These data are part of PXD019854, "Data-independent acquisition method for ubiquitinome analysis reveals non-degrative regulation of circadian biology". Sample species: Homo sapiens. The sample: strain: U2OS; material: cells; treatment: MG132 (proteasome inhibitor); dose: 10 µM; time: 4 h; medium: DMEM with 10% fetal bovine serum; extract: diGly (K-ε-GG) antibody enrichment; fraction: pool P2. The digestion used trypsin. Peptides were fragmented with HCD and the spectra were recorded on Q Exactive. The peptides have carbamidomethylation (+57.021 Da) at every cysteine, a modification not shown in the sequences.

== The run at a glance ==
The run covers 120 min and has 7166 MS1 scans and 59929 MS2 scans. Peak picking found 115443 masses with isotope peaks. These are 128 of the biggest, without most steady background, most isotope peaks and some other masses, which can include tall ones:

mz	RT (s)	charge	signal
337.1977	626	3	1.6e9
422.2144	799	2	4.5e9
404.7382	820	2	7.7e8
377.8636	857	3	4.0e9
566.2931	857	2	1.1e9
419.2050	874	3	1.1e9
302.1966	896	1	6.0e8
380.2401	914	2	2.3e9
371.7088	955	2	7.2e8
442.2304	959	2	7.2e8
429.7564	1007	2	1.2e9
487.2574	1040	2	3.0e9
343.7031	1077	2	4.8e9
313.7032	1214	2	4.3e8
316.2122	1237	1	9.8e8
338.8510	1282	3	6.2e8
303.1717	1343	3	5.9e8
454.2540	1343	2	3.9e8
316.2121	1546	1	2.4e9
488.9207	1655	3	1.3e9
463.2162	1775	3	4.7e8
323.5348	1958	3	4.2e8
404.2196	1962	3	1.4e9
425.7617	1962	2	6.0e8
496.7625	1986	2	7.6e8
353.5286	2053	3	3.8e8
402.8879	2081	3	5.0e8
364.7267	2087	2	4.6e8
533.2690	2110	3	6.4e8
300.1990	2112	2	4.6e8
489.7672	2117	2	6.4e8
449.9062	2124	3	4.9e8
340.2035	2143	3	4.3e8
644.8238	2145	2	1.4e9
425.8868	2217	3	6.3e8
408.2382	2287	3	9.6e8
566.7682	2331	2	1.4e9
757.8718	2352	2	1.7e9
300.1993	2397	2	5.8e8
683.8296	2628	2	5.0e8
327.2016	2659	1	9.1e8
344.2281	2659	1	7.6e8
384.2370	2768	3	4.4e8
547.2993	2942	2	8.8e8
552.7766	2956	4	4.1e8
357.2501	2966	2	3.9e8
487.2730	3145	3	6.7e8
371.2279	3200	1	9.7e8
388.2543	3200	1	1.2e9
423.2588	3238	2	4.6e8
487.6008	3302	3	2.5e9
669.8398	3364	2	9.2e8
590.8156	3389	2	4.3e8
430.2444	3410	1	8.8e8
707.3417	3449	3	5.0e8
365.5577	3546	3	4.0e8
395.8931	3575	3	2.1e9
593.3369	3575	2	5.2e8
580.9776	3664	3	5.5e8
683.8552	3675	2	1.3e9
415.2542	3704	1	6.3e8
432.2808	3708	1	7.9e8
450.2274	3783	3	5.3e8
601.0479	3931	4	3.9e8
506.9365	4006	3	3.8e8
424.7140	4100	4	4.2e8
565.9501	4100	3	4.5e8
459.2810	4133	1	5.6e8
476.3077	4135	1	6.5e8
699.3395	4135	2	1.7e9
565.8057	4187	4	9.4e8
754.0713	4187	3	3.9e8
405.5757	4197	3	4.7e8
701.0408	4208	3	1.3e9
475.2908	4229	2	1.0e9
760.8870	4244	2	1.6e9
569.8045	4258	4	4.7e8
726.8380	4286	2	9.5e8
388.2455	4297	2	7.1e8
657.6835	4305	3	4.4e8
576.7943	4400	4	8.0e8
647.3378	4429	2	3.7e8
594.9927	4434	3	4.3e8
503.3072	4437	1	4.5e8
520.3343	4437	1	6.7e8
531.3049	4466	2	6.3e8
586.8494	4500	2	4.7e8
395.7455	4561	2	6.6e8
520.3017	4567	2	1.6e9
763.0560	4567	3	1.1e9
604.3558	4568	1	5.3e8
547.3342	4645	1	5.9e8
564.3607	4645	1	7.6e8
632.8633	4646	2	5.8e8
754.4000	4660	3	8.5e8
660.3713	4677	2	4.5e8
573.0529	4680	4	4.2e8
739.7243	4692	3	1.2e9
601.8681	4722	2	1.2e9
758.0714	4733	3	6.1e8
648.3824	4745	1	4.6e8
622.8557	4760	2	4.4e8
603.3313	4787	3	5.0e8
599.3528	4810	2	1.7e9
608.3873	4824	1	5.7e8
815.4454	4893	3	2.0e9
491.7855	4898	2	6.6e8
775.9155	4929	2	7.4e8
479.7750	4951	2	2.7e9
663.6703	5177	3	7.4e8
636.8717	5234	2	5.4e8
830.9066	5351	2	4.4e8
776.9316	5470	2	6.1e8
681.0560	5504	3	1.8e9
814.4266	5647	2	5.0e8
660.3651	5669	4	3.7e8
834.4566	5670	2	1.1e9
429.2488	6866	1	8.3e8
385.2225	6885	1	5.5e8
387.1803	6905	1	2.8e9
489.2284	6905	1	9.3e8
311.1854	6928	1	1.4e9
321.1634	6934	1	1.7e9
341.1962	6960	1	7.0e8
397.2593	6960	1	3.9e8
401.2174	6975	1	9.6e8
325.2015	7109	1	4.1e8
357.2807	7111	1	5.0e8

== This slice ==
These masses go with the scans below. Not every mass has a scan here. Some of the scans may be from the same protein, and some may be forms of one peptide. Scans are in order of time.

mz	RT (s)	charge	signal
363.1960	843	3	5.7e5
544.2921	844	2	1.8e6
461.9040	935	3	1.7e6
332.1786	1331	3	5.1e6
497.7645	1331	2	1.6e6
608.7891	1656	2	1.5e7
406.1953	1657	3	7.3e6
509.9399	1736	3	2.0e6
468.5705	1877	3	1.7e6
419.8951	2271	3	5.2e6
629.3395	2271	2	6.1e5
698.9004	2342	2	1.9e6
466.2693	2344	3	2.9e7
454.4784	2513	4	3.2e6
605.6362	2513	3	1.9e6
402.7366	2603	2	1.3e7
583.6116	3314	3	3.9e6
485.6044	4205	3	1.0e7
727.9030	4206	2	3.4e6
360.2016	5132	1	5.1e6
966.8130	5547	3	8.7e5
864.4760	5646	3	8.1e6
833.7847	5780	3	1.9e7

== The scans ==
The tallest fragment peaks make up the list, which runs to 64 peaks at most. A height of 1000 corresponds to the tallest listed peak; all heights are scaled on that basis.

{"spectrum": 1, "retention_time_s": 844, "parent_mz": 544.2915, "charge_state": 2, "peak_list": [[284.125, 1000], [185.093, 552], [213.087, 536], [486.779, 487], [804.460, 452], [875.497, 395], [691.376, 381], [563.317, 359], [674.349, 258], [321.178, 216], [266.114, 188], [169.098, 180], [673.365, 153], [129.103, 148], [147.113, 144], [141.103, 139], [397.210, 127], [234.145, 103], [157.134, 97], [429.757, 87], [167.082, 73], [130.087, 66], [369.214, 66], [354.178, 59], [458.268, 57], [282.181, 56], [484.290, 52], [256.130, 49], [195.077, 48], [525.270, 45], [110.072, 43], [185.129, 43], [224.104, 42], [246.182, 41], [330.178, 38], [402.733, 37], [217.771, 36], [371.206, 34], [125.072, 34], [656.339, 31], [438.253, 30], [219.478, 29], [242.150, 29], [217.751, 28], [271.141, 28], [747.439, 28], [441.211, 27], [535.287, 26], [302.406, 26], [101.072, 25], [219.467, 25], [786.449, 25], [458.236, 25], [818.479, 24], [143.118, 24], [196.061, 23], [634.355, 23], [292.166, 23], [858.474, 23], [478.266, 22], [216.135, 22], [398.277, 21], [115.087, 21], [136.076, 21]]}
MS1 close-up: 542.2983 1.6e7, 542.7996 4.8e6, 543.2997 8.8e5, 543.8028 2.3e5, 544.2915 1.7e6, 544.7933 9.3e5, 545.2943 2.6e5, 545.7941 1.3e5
Proposed peptide: DPALQK(+114.04)SSK
Assignment confidence: 99%
From: Separin (ESPL1, Q14674)
Peak labels: 101.07 imm(Q), 129.10 y1-H2O, 130.09 y1-NH3, 141.10 internal PA-CO, 147.11 y1, 157.13 internal AL-CO, 169.10 internal PA, 185.09 a2, 185.13 internal AL, 195.08 b2-H2O, 213.09 b2, 216.14 y2-H2O, 234.15 y2, 242.15 internal LQ, 256.13 a3, 266.11 b3-H2O, 282.18 internal PAL, 284.13 b3, 321.18 y3, 330.18 internal K(+114.04)S, 369.21 a4, 371.21 internal QK(+114.04), 397.21 b4, 402.73 y6^2, 438.25 y7^2, 458.24 internal QK(+114.04)S, 478.27 y8-NH3^2, 484.29 internal LQK(+114.04), 486.78 y8^2, 525.27 b5, 535.29 p-H2O^2, 563.32 y4, 673.37 y5-H2O, 674.35 y5-NH3, 691.38 y5, 786.45 y6-H2O, 804.46 y6, 858.47 y7-NH3, 875.50 y7

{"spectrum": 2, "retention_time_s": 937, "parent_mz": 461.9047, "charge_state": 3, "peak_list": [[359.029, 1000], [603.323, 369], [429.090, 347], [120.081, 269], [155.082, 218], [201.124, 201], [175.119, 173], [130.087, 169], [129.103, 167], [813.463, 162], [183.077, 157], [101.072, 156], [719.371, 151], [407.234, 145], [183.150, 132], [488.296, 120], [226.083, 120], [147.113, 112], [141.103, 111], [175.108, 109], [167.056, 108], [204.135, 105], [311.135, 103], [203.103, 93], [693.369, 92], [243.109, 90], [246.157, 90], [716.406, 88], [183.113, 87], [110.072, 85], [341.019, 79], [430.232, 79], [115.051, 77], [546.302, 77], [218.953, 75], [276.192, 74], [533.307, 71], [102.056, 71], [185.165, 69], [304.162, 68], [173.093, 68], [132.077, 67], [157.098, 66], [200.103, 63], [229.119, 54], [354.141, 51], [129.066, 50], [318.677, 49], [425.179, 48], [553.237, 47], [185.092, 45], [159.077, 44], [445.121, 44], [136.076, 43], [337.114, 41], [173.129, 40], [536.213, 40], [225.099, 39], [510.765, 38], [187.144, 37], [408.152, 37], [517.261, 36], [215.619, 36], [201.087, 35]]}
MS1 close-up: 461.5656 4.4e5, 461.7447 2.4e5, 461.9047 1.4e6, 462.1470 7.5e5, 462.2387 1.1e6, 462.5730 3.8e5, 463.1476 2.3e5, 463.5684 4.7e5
Proposed peptide: EAQNQPIDK(+114.04)AR
Assignment confidence: 99%
From: Cleavage stimulation factor subunit 3 (CSTF3, Q12996)
Peak labels: 101.07 imm(Q), 102.06 a1, 173.09 a2, 175.12 y1, 183.08 b2-H2O, 201.09 b2, 246.16 y2, 311.14 b3-H2O, 407.23 y6^2, 425.18 b4-H2O, 488.30 y3, 553.24 b5-H2O, 603.32 y4, 716.41 y5, 813.46 y6

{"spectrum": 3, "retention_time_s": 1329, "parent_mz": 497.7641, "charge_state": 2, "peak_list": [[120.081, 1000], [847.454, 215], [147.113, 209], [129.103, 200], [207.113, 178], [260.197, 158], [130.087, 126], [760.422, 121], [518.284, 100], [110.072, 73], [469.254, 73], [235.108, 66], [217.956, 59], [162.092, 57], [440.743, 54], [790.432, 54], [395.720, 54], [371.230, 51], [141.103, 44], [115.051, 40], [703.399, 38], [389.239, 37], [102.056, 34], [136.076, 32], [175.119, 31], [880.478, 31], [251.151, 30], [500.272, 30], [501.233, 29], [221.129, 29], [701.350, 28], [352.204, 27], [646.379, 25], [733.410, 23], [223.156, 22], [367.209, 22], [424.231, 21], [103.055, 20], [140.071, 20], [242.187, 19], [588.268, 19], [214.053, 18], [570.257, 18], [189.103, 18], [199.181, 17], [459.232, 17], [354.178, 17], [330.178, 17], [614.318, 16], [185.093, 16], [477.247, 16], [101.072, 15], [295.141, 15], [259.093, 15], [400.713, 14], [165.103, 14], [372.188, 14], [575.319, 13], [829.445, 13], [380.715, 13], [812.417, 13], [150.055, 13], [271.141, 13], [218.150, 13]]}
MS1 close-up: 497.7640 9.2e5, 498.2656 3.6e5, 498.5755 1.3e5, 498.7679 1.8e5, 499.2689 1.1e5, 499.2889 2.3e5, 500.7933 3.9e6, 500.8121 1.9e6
Proposed peptide: FSK(+114.04)EELK
Assignment confidence: 99%
From: Cell division cycle 5-like protein (CDC5L, Q99459)
Peak labels: 102.06 imm(E), 120.08 imm(F), 129.10 y1-H2O, 130.09 y1-NH3, 147.11 y1, 207.11 a2, 235.11 b2, 242.19 y2-H2O, 259.09 internal EE, 260.20 y2, 330.18 internal SK(+114.04), 354.18 internal K(+114.04)E-H2O, 371.23 y3-H2O, 372.19 internal K(+114.04)E, 380.72 y5^2, 389.24 y3, 424.23 y6^2, 459.23 b3-H2O, 477.25 b3, 500.27 y4-H2O, 501.23 internal K(+114.04)EE, 518.28 y4, 588.27 internal SK(+114.04)EE, 614.32 internal K(+114.04)EEL, 760.42 y5, 829.45 y6-H2O, 847.45 y6

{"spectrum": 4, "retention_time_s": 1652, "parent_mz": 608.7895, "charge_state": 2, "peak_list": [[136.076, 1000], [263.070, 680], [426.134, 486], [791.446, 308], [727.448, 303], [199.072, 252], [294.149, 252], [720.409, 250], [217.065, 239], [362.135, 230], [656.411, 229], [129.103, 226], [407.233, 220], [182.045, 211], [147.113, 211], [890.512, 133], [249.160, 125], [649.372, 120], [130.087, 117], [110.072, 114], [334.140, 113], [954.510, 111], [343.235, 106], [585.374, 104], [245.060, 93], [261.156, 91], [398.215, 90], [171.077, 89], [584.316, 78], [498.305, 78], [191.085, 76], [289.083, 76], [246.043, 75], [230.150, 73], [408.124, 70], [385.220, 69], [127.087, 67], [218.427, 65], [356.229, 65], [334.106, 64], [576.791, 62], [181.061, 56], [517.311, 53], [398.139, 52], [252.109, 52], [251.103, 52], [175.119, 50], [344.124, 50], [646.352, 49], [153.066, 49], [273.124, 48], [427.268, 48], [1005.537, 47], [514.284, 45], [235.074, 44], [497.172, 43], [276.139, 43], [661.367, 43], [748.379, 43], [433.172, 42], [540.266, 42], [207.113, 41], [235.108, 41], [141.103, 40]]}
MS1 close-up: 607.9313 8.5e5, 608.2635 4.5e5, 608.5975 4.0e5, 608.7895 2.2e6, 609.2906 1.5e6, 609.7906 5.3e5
Proposed peptide: M(+15.99)DYAAK(+114.04)LM(+15.99)K
Assignment confidence: 99%
From: Kelch-like protein 9 (KLHL9, Q9P2J3)
Peak labels: 129.10 y1-H2O, 130.09 y1-NH3, 136.08 imm(Y), 147.11 y1, 199.07 b2-CH4SO, 207.11 internal YA-CO, 230.15 y2-CH4SO, 235.07 a2, 235.11 internal YA, 245.06 b2-H2O, 263.07 b2, 276.14 y2-H2O, 294.15 y2, 343.24 y3-CH4SO, 356.23 internal K(+114.04)L, 362.14 b3-CH4SO, 385.22 internal AAK(+114.04), 398.14 a3, 407.23 y3, 408.12 b3-H2O, 426.13 b3, 427.27 internal AK(+114.04)L, 433.17 b4-CH4SO, 497.17 b4, 498.31 internal AAK(+114.04)L, 576.79 p-CH4SO^2, 585.37 y4-CH4SO, 649.37 y4, 656.41 y5-CH4SO, 720.41 y5, 727.45 y6-CH4SO, 791.45 y6, 890.51 y7-CH4SO, 954.51 y7, 1005.54 y8-CH4SO

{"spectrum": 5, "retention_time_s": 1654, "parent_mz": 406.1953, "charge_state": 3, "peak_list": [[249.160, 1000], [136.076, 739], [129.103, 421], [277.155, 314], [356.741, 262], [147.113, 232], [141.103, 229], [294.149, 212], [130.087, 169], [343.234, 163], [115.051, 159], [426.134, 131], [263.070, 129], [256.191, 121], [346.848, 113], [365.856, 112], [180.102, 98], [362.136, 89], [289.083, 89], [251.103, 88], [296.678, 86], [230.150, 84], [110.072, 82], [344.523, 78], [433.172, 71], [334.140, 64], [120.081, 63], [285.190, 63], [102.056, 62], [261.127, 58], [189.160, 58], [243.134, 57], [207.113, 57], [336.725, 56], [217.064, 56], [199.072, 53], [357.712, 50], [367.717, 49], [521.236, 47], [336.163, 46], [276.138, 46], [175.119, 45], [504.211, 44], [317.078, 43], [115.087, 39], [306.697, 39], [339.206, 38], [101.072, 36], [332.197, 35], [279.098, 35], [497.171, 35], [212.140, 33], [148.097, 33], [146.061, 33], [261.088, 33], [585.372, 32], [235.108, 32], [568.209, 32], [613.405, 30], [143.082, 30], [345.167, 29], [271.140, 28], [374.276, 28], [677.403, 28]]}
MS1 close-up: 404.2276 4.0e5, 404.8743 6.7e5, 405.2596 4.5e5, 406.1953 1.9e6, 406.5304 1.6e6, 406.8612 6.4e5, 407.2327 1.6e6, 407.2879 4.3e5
The same neutral mass as scan 4, in a different charge state and at about the same time. Recurring here: scan 4's b2, b3, b4, y1 and y2.
Proposed peptide: M(+15.99)DYAAK(+114.04)LM(+15.99)K
Assignment confidence: 99%
From: Kelch-like protein 9 (KLHL9, Q9P2J3)
Peak labels: 129.10 y1-H2O, 130.09 y1-NH3, 136.08 imm(Y), 147.11 y1, 199.07 b2-CH4SO, 230.15 y2-CH4SO, 263.07 b2, 276.14 y2-H2O, 294.15 y2, 343.23 y3-CH4SO, 362.14 b3-CH4SO, 426.13 b3, 433.17 b4-CH4SO, 497.17 b4, 504.21 b5-CH4SO, 568.21 b5, 585.37 y4-CH4SO

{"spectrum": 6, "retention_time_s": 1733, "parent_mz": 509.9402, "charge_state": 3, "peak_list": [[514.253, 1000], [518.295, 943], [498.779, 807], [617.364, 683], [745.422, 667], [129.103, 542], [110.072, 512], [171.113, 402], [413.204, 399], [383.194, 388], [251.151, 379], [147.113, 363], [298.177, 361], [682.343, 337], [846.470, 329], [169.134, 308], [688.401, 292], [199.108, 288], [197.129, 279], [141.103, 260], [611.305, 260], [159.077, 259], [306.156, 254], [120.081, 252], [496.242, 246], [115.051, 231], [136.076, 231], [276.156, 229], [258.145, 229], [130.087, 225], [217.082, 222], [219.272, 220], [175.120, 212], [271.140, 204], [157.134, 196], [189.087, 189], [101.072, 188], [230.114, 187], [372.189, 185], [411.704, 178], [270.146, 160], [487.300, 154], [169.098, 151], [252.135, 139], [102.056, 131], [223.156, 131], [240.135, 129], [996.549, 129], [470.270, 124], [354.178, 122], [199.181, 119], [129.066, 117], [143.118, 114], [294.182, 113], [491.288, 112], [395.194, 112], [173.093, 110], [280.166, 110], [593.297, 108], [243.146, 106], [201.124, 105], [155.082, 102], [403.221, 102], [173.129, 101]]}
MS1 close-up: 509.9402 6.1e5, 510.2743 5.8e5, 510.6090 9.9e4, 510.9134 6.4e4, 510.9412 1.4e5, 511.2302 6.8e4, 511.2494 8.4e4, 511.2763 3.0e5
Proposed peptide: TPVTDPATGAVK(+114.04)EK
Assignment confidence: 99%
From: Very long-chain specific acyl-CoA dehydrogenase, mitochondrial (ACADVL, P49748)
Peak labels: 101.07 internal GA-CO, 102.06 imm(E), 129.07 internal GA, 129.10 y1-H2O, 130.09 y1-NH3, 141.10 internal PA-CO, 147.11 y1, 155.08 internal AT-H2O, 159.08 internal TG, 169.10 internal PA, 169.13 internal PV-CO, 171.11 a2, 173.09 internal AT, 173.13 internal VT-CO, 189.09 internal TD-CO, 197.13 internal PV, 199.11 b2, 201.12 internal VT, 217.08 internal TD, 230.11 internal ATG, 252.14 internal PAT-H2O, 258.15 y2-H2O, 270.15 internal PAT, 276.16 y2, 280.17 b3-H2O, 298.18 b3, 354.18 internal K(+114.04)E-H2O, 372.19 internal K(+114.04)E, 413.20 internal PVTD, 470.27 internal GAVK(+114.04), 496.24 b5-H2O, 498.78 y9-H2O^2, 514.25 b5, 518.30 y3, 593.30 b6-H2O, 611.31 b6, 617.36 y4, 682.34 b7, 688.40 y5, 745.42 y6, 846.47 y7, 996.55 y9-H2O

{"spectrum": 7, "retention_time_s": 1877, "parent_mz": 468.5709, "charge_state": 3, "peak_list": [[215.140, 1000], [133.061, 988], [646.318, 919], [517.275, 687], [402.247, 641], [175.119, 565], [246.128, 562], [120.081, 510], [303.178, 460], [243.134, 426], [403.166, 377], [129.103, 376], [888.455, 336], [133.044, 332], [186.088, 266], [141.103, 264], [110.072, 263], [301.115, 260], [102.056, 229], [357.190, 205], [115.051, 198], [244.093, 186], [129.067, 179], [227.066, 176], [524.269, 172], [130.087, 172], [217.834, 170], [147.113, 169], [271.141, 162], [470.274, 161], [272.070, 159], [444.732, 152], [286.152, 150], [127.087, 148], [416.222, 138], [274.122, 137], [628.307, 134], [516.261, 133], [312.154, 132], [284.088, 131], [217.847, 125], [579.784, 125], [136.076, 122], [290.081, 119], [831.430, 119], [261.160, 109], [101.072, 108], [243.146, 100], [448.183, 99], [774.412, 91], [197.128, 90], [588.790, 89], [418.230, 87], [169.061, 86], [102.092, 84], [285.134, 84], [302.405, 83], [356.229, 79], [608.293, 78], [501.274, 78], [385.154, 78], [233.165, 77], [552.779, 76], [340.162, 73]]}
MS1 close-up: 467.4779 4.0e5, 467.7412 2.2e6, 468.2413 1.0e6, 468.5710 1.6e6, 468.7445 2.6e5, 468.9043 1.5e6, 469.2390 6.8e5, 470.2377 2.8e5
Proposed peptide: LECLK(+114.04)EDVQR
Assignment confidence: 99%
From: Cell division cycle 5-like protein (CDC5L, Q99459)
Peak labels: 101.07 imm(Q), 102.06 imm(E), 133.04 imm(C(cam)), 175.12 y1, 215.14 a2, 243.13 b2, 286.15 y2-NH3, 303.18 y2, 385.15 b3-H2O, 402.25 y3, 403.17 b3, 444.73 y6^2, 501.27 y7^2, 516.26 internal CLK(+114.04), 517.28 y4, 628.31 y5-H2O, 646.32 y5, 888.46 y6

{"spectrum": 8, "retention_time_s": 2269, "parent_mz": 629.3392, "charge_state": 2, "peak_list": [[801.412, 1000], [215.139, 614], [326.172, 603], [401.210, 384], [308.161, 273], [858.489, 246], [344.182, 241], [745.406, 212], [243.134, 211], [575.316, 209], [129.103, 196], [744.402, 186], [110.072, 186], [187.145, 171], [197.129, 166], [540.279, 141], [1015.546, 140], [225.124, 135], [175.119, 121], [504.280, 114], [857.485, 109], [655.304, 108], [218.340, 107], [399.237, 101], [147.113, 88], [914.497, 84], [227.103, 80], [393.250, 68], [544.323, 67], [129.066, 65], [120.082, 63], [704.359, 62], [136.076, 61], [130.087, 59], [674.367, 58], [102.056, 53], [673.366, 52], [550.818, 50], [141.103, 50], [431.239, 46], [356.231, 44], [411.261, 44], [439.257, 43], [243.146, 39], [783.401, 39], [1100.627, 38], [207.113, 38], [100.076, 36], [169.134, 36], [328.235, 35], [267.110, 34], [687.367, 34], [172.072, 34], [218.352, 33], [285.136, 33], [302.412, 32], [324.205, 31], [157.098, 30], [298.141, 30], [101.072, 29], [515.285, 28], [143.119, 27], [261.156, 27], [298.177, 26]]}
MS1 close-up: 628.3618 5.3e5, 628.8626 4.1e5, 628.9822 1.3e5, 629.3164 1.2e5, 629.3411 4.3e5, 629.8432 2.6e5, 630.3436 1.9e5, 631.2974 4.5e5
Proposed peptide: EITLPEAK(+114.04)DK
Assignment confidence: 99%
From: Poly(A) RNA polymerase GLD2 (TENT2, Q6PIY7)
Peak labels: 102.06 a1, 129.10 y1-H2O, 130.09 y1-NH3, 147.11 y1, 215.14 a2, 225.12 b2-H2O, 227.10 internal PE, 243.13 b2, 298.14 internal PEA, 326.17 b3-H2O, 344.18 b3, 401.21 y6^2, 439.26 b4-H2O, 504.28 y3, 540.28 internal PEAK(+114.04), 575.32 y4, 655.30 internal PEAK(+114.04)D, 704.36 y5, 783.40 y6-H2O, 801.41 y6, 914.50 y7, 1015.55 y8

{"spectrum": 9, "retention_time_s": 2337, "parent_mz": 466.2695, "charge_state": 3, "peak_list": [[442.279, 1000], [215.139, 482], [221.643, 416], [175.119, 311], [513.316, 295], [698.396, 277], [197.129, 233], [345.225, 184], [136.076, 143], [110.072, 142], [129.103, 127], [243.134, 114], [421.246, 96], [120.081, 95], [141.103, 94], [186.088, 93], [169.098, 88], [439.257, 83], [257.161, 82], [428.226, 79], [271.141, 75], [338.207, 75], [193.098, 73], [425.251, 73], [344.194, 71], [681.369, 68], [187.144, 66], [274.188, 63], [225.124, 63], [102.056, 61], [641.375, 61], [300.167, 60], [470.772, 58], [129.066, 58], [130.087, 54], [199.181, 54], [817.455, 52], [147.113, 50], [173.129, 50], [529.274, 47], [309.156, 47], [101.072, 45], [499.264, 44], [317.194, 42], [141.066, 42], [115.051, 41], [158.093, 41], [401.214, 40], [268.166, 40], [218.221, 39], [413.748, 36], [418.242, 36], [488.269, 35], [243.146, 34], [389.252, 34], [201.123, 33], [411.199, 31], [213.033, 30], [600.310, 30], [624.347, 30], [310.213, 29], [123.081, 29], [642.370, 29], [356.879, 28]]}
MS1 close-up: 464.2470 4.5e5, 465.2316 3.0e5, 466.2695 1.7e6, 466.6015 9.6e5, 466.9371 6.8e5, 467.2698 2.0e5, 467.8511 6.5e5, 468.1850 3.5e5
Proposed peptide: ELLTK(+114.04)GQAPAVR
Assignment confidence: 99%
From: Separin (ESPL1, Q14674)
Peak labels: 101.07 imm(Q), 102.06 a1, 141.10 internal AP-CO, 158.09 y1-NH3, 169.10 internal AP, 175.12 y1, 186.09 internal GQ, 215.14 a2, 221.64 y4^2, 225.12 b2-H2O, 243.13 b2, 257.16 y5^2, 268.17 internal PAV, 274.19 y2, 300.17 internal K(+114.04)G, 338.21 b3-H2O, 344.19 internal TK(+114.04), 345.23 y3, 401.21 internal TK(+114.04)G, 425.25 y4-NH3, 428.23 internal K(+114.04)GQ, 439.26 b4-H2O, 442.28 y4, 470.77 y8^2, 499.26 internal K(+114.04)GQA, 513.32 y5, 529.27 internal TK(+114.04)GQ, 624.35 y6-NH3, 641.38 y6, 681.37 y7-NH3, 698.40 y7

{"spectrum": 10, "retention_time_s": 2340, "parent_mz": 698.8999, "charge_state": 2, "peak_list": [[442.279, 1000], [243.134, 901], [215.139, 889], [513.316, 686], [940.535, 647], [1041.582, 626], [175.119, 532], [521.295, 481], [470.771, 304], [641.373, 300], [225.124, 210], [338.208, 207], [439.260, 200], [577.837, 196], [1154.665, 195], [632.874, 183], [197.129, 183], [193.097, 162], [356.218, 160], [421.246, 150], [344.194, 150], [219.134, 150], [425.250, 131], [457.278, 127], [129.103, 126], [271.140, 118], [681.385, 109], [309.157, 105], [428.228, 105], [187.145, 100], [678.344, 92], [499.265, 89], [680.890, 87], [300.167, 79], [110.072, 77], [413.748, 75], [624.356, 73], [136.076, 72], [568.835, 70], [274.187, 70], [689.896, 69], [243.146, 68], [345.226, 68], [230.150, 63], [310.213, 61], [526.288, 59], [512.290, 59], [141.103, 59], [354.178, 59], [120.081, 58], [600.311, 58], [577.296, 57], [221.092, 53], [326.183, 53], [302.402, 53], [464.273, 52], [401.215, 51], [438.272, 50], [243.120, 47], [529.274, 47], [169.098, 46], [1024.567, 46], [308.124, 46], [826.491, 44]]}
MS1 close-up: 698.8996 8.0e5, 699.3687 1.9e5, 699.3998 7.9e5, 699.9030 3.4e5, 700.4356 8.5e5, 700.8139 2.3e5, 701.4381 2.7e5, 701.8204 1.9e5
The same neutral mass as scan 9, at another charge and at about the same time. The peaks in common include that scan's b2, y1, y2, y3, y4, y5, y6 and y8^2.
Proposed peptide: ELLTK(+114.04)GQAPAVR
Assignment confidence: 99%
From: Separin (ESPL1, Q14674)
Peak labels: 141.10 internal AP-CO, 169.10 internal AP, 175.12 y1, 215.14 a2, 225.12 b2-H2O, 243.13 b2, 274.19 y2, 300.17 internal K(+114.04)G, 326.18 internal TK(+114.04)-H2O, 338.21 b3-H2O, 344.19 internal TK(+114.04), 345.23 y3, 354.18 internal GQAP, 356.22 b3, 401.22 internal TK(+114.04)G, 425.25 y4-NH3, 428.23 internal K(+114.04)GQ, 439.26 b4-H2O, 442.28 y4, 457.28 internal LTK(+114.04), 470.77 y8^2, 499.27 internal K(+114.04)GQA, 512.29 y9-H2O^2, 513.32 y5, 521.30 y9^2, 529.27 internal TK(+114.04)GQ, 568.84 y10-H2O^2, 577.84 y10^2, 641.37 y6, 689.90 p-H2O^2, 940.54 y8, 1041.58 y9, 1154.67 y10

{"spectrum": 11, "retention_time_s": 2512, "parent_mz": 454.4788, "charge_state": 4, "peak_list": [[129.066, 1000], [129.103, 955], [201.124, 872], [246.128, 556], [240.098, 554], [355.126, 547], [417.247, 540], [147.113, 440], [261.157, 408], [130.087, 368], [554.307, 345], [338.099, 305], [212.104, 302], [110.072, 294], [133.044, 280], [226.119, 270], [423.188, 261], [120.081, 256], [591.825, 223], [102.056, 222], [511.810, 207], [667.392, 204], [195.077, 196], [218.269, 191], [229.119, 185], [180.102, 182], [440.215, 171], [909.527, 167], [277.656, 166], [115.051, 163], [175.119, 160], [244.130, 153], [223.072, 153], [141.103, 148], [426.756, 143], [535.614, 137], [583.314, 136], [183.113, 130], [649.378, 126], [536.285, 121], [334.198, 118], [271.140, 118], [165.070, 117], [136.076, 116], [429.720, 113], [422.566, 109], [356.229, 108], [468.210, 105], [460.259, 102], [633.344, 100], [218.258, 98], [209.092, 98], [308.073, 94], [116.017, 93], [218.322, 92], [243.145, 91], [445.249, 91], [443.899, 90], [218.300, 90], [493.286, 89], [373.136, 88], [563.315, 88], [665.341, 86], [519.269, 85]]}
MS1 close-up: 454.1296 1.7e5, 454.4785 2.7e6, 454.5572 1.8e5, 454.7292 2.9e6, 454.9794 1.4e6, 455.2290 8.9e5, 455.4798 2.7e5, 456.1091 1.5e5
Proposed peptide: EQDLM(+15.99)CIK(+114.04)LHGVNK
Assignment confidence: 99%
From: Kelch-like protein 9 (KLHL9, Q9P2J3)
Peak labels: 102.06 a1, 110.07 imm(H), 129.10 y1-H2O, 130.09 y1-NH3, 133.04 imm(C(cam)), 147.11 y1, 240.10 b2-H2O, 243.15 y2-H2O, 244.13 y2-NH3, 261.16 y2, 271.14 internal GVN, 277.66 y5^2, 334.20 y6^2, 355.13 b3-H2O, 373.14 b3, 417.25 y4, 443.90 y10^3, 468.21 b4-H2O, 493.29 internal K(+114.04)LH, 511.81 y8^2, 554.31 y5, 583.31 y9-NH3^2, 591.83 y9^2, 633.34 y10-CH4SO^2, 665.34 y10^2, 667.39 y6, 909.53 y7

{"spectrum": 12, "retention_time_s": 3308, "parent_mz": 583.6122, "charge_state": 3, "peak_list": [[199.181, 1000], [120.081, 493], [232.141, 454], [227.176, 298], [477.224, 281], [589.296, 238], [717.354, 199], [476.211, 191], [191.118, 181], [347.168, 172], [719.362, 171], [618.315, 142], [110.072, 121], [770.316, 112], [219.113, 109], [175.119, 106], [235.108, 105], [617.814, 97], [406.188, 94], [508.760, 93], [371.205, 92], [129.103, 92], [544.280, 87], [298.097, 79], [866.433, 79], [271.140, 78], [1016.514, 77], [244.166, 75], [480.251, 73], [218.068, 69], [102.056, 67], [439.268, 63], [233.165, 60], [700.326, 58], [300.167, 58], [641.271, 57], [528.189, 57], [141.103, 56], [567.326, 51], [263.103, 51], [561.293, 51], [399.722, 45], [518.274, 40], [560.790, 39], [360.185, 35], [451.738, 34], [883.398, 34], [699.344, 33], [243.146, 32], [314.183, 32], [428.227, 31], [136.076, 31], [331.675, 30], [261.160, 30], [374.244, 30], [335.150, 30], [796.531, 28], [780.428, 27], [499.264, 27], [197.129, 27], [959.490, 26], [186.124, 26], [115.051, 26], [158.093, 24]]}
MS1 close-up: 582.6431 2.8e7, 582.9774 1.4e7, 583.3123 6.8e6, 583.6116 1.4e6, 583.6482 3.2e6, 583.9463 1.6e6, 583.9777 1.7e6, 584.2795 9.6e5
Proposed peptide: HCTELELFK(+114.04)AACR
Assignment confidence: 99%
From: Kelch-like protein 9 (KLHL9, Q9P2J3)
Peak labels: 102.06 imm(E), 110.07 imm(H), 120.08 imm(F), 158.09 y1-NH3, 175.12 y1, 298.10 b2, 335.15 y2, 360.19 y5^2, 406.19 y3, 477.22 y4, 528.19 b4, 641.27 b5, 719.36 y5, 770.32 b6, 866.43 y6, 883.40 b7

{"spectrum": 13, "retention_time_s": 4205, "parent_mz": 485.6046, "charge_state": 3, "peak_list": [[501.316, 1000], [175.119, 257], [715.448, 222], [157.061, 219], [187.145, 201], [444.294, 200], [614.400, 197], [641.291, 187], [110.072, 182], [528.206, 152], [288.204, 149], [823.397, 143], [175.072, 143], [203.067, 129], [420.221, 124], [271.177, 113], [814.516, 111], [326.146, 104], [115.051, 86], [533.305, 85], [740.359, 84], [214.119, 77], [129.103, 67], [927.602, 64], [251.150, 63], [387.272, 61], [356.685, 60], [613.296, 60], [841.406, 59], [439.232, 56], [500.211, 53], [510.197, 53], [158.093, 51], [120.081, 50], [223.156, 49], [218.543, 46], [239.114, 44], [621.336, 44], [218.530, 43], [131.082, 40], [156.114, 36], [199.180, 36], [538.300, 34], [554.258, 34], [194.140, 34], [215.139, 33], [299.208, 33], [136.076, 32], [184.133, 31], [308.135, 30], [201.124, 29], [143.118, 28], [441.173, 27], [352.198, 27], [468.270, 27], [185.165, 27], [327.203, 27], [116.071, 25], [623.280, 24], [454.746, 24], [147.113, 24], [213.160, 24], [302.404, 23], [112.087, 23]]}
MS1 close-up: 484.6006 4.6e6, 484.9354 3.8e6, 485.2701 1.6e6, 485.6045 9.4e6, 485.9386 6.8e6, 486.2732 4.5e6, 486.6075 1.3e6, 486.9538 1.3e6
Proposed peptide: SDSTHLVTLGGVLR
Assignment confidence: 99%
From: Kelch-like protein 9 (KLHL9, Q9P2J3)
Peak labels: 110.07 imm(H), 112.09 imm(R-NH3), 115.05 internal GG, 158.09 y1-NH3, 175.07 a2, 175.12 y1, 185.17 internal LV-CO, 187.15 internal TL-CO, 194.14 y3^2, 201.12 internal VT, 203.07 b2, 213.16 internal LV, 214.12 internal GGV, 215.14 internal TL, 223.16 internal HL-CO, 239.11 internal TH, 251.15 internal HL, 271.18 y2-NH3, 288.20 y2, 308.14 internal STH-H2O, 326.15 internal STH, 327.20 internal LGGV, 352.20 internal THL, 387.27 y3, 439.23 internal STHL, 441.17 internal DSTH, 444.29 y4, 500.21 a5, 501.32 y5, 510.20 b5-H2O, 528.21 b5, 613.30 a6, 614.40 y6, 623.28 b6-H2O, 641.29 b6, 715.45 y7, 740.36 b7, 814.52 y8, 823.40 b8-H2O, 841.41 b8, 927.60 y9

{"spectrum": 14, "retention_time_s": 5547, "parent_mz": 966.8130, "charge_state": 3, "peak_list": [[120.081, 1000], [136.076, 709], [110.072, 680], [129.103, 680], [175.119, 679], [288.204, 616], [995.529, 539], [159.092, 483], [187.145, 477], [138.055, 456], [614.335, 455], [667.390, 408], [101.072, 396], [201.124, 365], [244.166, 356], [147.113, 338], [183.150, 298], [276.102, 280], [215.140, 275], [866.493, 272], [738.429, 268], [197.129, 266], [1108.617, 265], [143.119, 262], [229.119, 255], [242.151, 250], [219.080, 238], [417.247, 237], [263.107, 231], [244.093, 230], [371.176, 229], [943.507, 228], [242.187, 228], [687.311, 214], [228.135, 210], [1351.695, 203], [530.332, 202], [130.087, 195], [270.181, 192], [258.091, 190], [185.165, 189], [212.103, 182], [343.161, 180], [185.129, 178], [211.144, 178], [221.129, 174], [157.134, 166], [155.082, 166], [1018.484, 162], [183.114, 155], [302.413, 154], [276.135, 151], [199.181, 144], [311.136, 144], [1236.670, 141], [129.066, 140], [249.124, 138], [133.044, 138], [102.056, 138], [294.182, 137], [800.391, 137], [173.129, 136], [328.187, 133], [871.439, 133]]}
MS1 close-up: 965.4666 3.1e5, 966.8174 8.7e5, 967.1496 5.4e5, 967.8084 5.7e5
Proposed peptide: AM(+15.99)GLM(+15.99)K(+114.04)QLNDLWDQIEQAHLELR
Assignment confidence: 99%
From: Cell division cycle 5-like protein (CDC5L, Q99459)
Peak labels: 101.07 imm(Q), 102.06 imm(E), 110.07 imm(H), 155.08 b2-CH4SO, 159.09 imm(W), 175.12 y1, 212.10 b3-CH4SO, 219.08 b2, 258.09 b3-H2O, 276.10 b3, 288.20 y2, 343.16 internal LND, 371.18 b4-H2O, 417.25 y3, 530.33 y4, 667.39 y5, 738.43 y6, 866.49 y7, 995.53 y8, 1108.62 y9, 1236.67 y10, 1351.70 y11

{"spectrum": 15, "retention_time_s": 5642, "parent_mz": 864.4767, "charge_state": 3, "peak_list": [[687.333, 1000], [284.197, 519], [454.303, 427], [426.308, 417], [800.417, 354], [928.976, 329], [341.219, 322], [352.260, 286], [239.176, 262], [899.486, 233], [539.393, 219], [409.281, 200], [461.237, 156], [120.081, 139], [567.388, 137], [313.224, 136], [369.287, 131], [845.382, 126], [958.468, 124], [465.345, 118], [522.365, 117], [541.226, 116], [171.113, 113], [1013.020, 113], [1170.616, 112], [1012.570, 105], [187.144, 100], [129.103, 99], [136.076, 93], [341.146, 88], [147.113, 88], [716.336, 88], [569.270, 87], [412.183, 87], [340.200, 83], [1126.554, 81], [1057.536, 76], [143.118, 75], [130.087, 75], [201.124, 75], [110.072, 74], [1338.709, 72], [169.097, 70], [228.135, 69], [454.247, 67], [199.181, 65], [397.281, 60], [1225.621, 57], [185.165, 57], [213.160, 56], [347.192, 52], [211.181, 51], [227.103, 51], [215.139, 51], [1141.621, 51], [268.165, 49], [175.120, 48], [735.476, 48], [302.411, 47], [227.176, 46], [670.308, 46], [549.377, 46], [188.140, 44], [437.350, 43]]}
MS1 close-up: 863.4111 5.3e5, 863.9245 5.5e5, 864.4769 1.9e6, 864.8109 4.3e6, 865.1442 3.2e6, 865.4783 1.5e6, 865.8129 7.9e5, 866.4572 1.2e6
Proposed peptide: LGLLGLPAPK(+114.04)NDFEIVLPENAEK
Assignment confidence: 99%
From: Cell division cycle 5-like protein (CDC5L, Q99459)
Peak labels: 120.08 imm(F), 129.10 y1-H2O, 130.09 y1-NH3, 143.12 a2, 147.11 y1, 169.10 internal PA, 171.11 b2, 185.17 internal IV-CO, 199.18 internal LL-CO, 213.16 internal IV, 227.10 internal PE, 227.18 internal LL, 268.17 internal GLP, 284.20 b3, 340.20 internal PK(+114.04), 341.15 internal PEN, 341.22 internal GLLG, 347.19 y3, 369.29 a4, 397.28 b4, 412.18 internal PENA, 426.31 a5, 454.30 b5, 461.24 y4, 539.39 a6, 541.23 internal PENAE, 549.38 b6-H2O, 567.39 b6, 569.27 internal PK(+114.04)ND, 670.31 y6-NH3, 687.33 y6, 716.34 internal PK(+114.04)NDF, 735.48 b8, 800.42 y7, 845.38 internal PK(+114.04)NDFE, 899.49 y8, 928.98 y15^2, 1012.57 y9, 1013.02 y17^2, 1141.62 y10

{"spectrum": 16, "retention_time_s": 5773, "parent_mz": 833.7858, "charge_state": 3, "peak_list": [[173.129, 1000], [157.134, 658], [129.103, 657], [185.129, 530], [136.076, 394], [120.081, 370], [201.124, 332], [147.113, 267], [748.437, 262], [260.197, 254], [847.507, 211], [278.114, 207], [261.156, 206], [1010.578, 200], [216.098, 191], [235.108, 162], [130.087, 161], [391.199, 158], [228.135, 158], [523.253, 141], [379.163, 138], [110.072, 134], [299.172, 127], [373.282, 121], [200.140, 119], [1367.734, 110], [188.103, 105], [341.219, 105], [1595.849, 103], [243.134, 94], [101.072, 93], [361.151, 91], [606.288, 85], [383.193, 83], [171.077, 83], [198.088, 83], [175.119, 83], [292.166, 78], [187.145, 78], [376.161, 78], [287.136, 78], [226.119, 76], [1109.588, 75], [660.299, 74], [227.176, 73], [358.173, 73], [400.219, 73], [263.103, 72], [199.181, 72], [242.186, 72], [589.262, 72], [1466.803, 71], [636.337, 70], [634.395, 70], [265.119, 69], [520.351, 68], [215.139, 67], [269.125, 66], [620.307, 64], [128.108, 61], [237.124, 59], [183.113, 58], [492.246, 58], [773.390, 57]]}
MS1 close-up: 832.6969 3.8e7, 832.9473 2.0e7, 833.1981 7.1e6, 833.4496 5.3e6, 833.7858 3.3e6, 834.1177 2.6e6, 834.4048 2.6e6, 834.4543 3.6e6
Proposed peptide: IANTYNLIEVDK(+114.04)YVNNFILK via the M+1 peak
Assignment confidence: 99%
From: Kelch-like protein 9 (KLHL9, Q9P2J3)
Peak labels: 120.08 imm(F), 129.10 y1-H2O, 130.09 y1-NH3, 136.08 imm(Y), 147.11 y1, 157.13 a2, 185.13 b2, 187.15 y3^2, 188.10 internal NT-CO, 198.09 internal NT-H2O, 199.18 internal LI-CO, 200.14 internal NL-CO, 215.14 internal IE-CO, 216.10 internal NT, 227.18 internal LI, 228.14 internal NL, 237.12 internal TY-CO, 242.19 y2-H2O, 243.13 internal IE, 260.20 y2, 265.12 internal TY, 269.13 internal ANT-H2O, 278.11 internal YN, 287.14 internal ANT, 299.17 b3, 341.22 internal NLI, 358.17 internal DK(+114.04), 361.15 internal NTY-H2O, 373.28 y3, 376.16 internal NNF, 379.16 internal NTY, 383.19 b4-NH3, 391.20 internal YNL, 400.22 b4, 492.25 internal TYNL, 520.35 y4, 620.31 internal VDK(+114.04)Y, 634.40 y5, 660.30 b6-NH3, 748.44 y6, 773.39 b7-NH3, 847.51 y7, 1010.58 y8, 1367.73 y10, 1466.80 y11, 1595.85 y12

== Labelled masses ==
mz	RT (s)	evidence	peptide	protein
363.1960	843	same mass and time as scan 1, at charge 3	DPALQK(+114.04)SSK	ESPL1
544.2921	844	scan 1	DPALQK(+114.04)SSK	ESPL1
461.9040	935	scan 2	EAQNQPIDK(+114.04)AR	CSTF3
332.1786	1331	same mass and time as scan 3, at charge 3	FSK(+114.04)EELK	CDC5L
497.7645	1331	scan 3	FSK(+114.04)EELK	CDC5L
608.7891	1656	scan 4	M(+15.99)DYAAK(+114.04)LM(+15.99)K	KLHL9
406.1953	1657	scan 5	M(+15.99)DYAAK(+114.04)LM(+15.99)K	KLHL9
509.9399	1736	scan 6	TPVTDPATGAVK(+114.04)EK	ACADVL
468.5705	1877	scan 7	LECLK(+114.04)EDVQR	CDC5L
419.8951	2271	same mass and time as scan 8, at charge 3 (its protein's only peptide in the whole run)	EITLPEAK(+114.04)DK	TENT2 (rests on one peptide)
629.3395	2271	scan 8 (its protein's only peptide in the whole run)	EITLPEAK(+114.04)DK	TENT2 (rests on one peptide)
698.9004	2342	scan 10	ELLTK(+114.04)GQAPAVR	ESPL1
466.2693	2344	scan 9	ELLTK(+114.04)GQAPAVR	ESPL1
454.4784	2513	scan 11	EQDLM(+15.99)CIK(+114.04)LHGVNK	KLHL9
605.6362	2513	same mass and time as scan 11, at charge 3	EQDLM(+15.99)CIK(+114.04)LHGVNK	KLHL9
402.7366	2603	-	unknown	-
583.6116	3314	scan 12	HCTELELFK(+114.04)AACR	KLHL9
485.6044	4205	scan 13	SDSTHLVTLGGVLR	KLHL9
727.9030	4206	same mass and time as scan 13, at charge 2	SDSTHLVTLGGVLR	KLHL9
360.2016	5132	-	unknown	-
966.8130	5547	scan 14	AM(+15.99)GLM(+15.99)K(+114.04)QLNDLWDQIEQAHLELR	CDC5L
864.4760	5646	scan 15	LGLLGLPAPK(+114.04)NDFEIVLPENAEK	CDC5L
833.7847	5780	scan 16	IANTYNLIEVDK(+114.04)YVNNFILK via the M+1 peak	KLHL9

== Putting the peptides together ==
- Scans 1, 9 and 10: 2 peptides of Separin (ESPL1, Q14674). These scans cover residues 756-767 and 887-895 of its 2120 residues.
- Scans 3, 7, 14 and 15: 4 peptides of Cell division cycle 5-like protein (CDC5L, Q99459). These scans cover residues 478-500, 624-630, 728-750 and 767-776 of its 802 residues.
- Scans 4, 5, 11, 12, 13 and 16: 5 peptides of Kelch-like protein 9 (KLHL9, Q9P2J3). These scans cover residues 87-100, 160-179, 209-221, 230-238 and 295-308 of its 617 residues.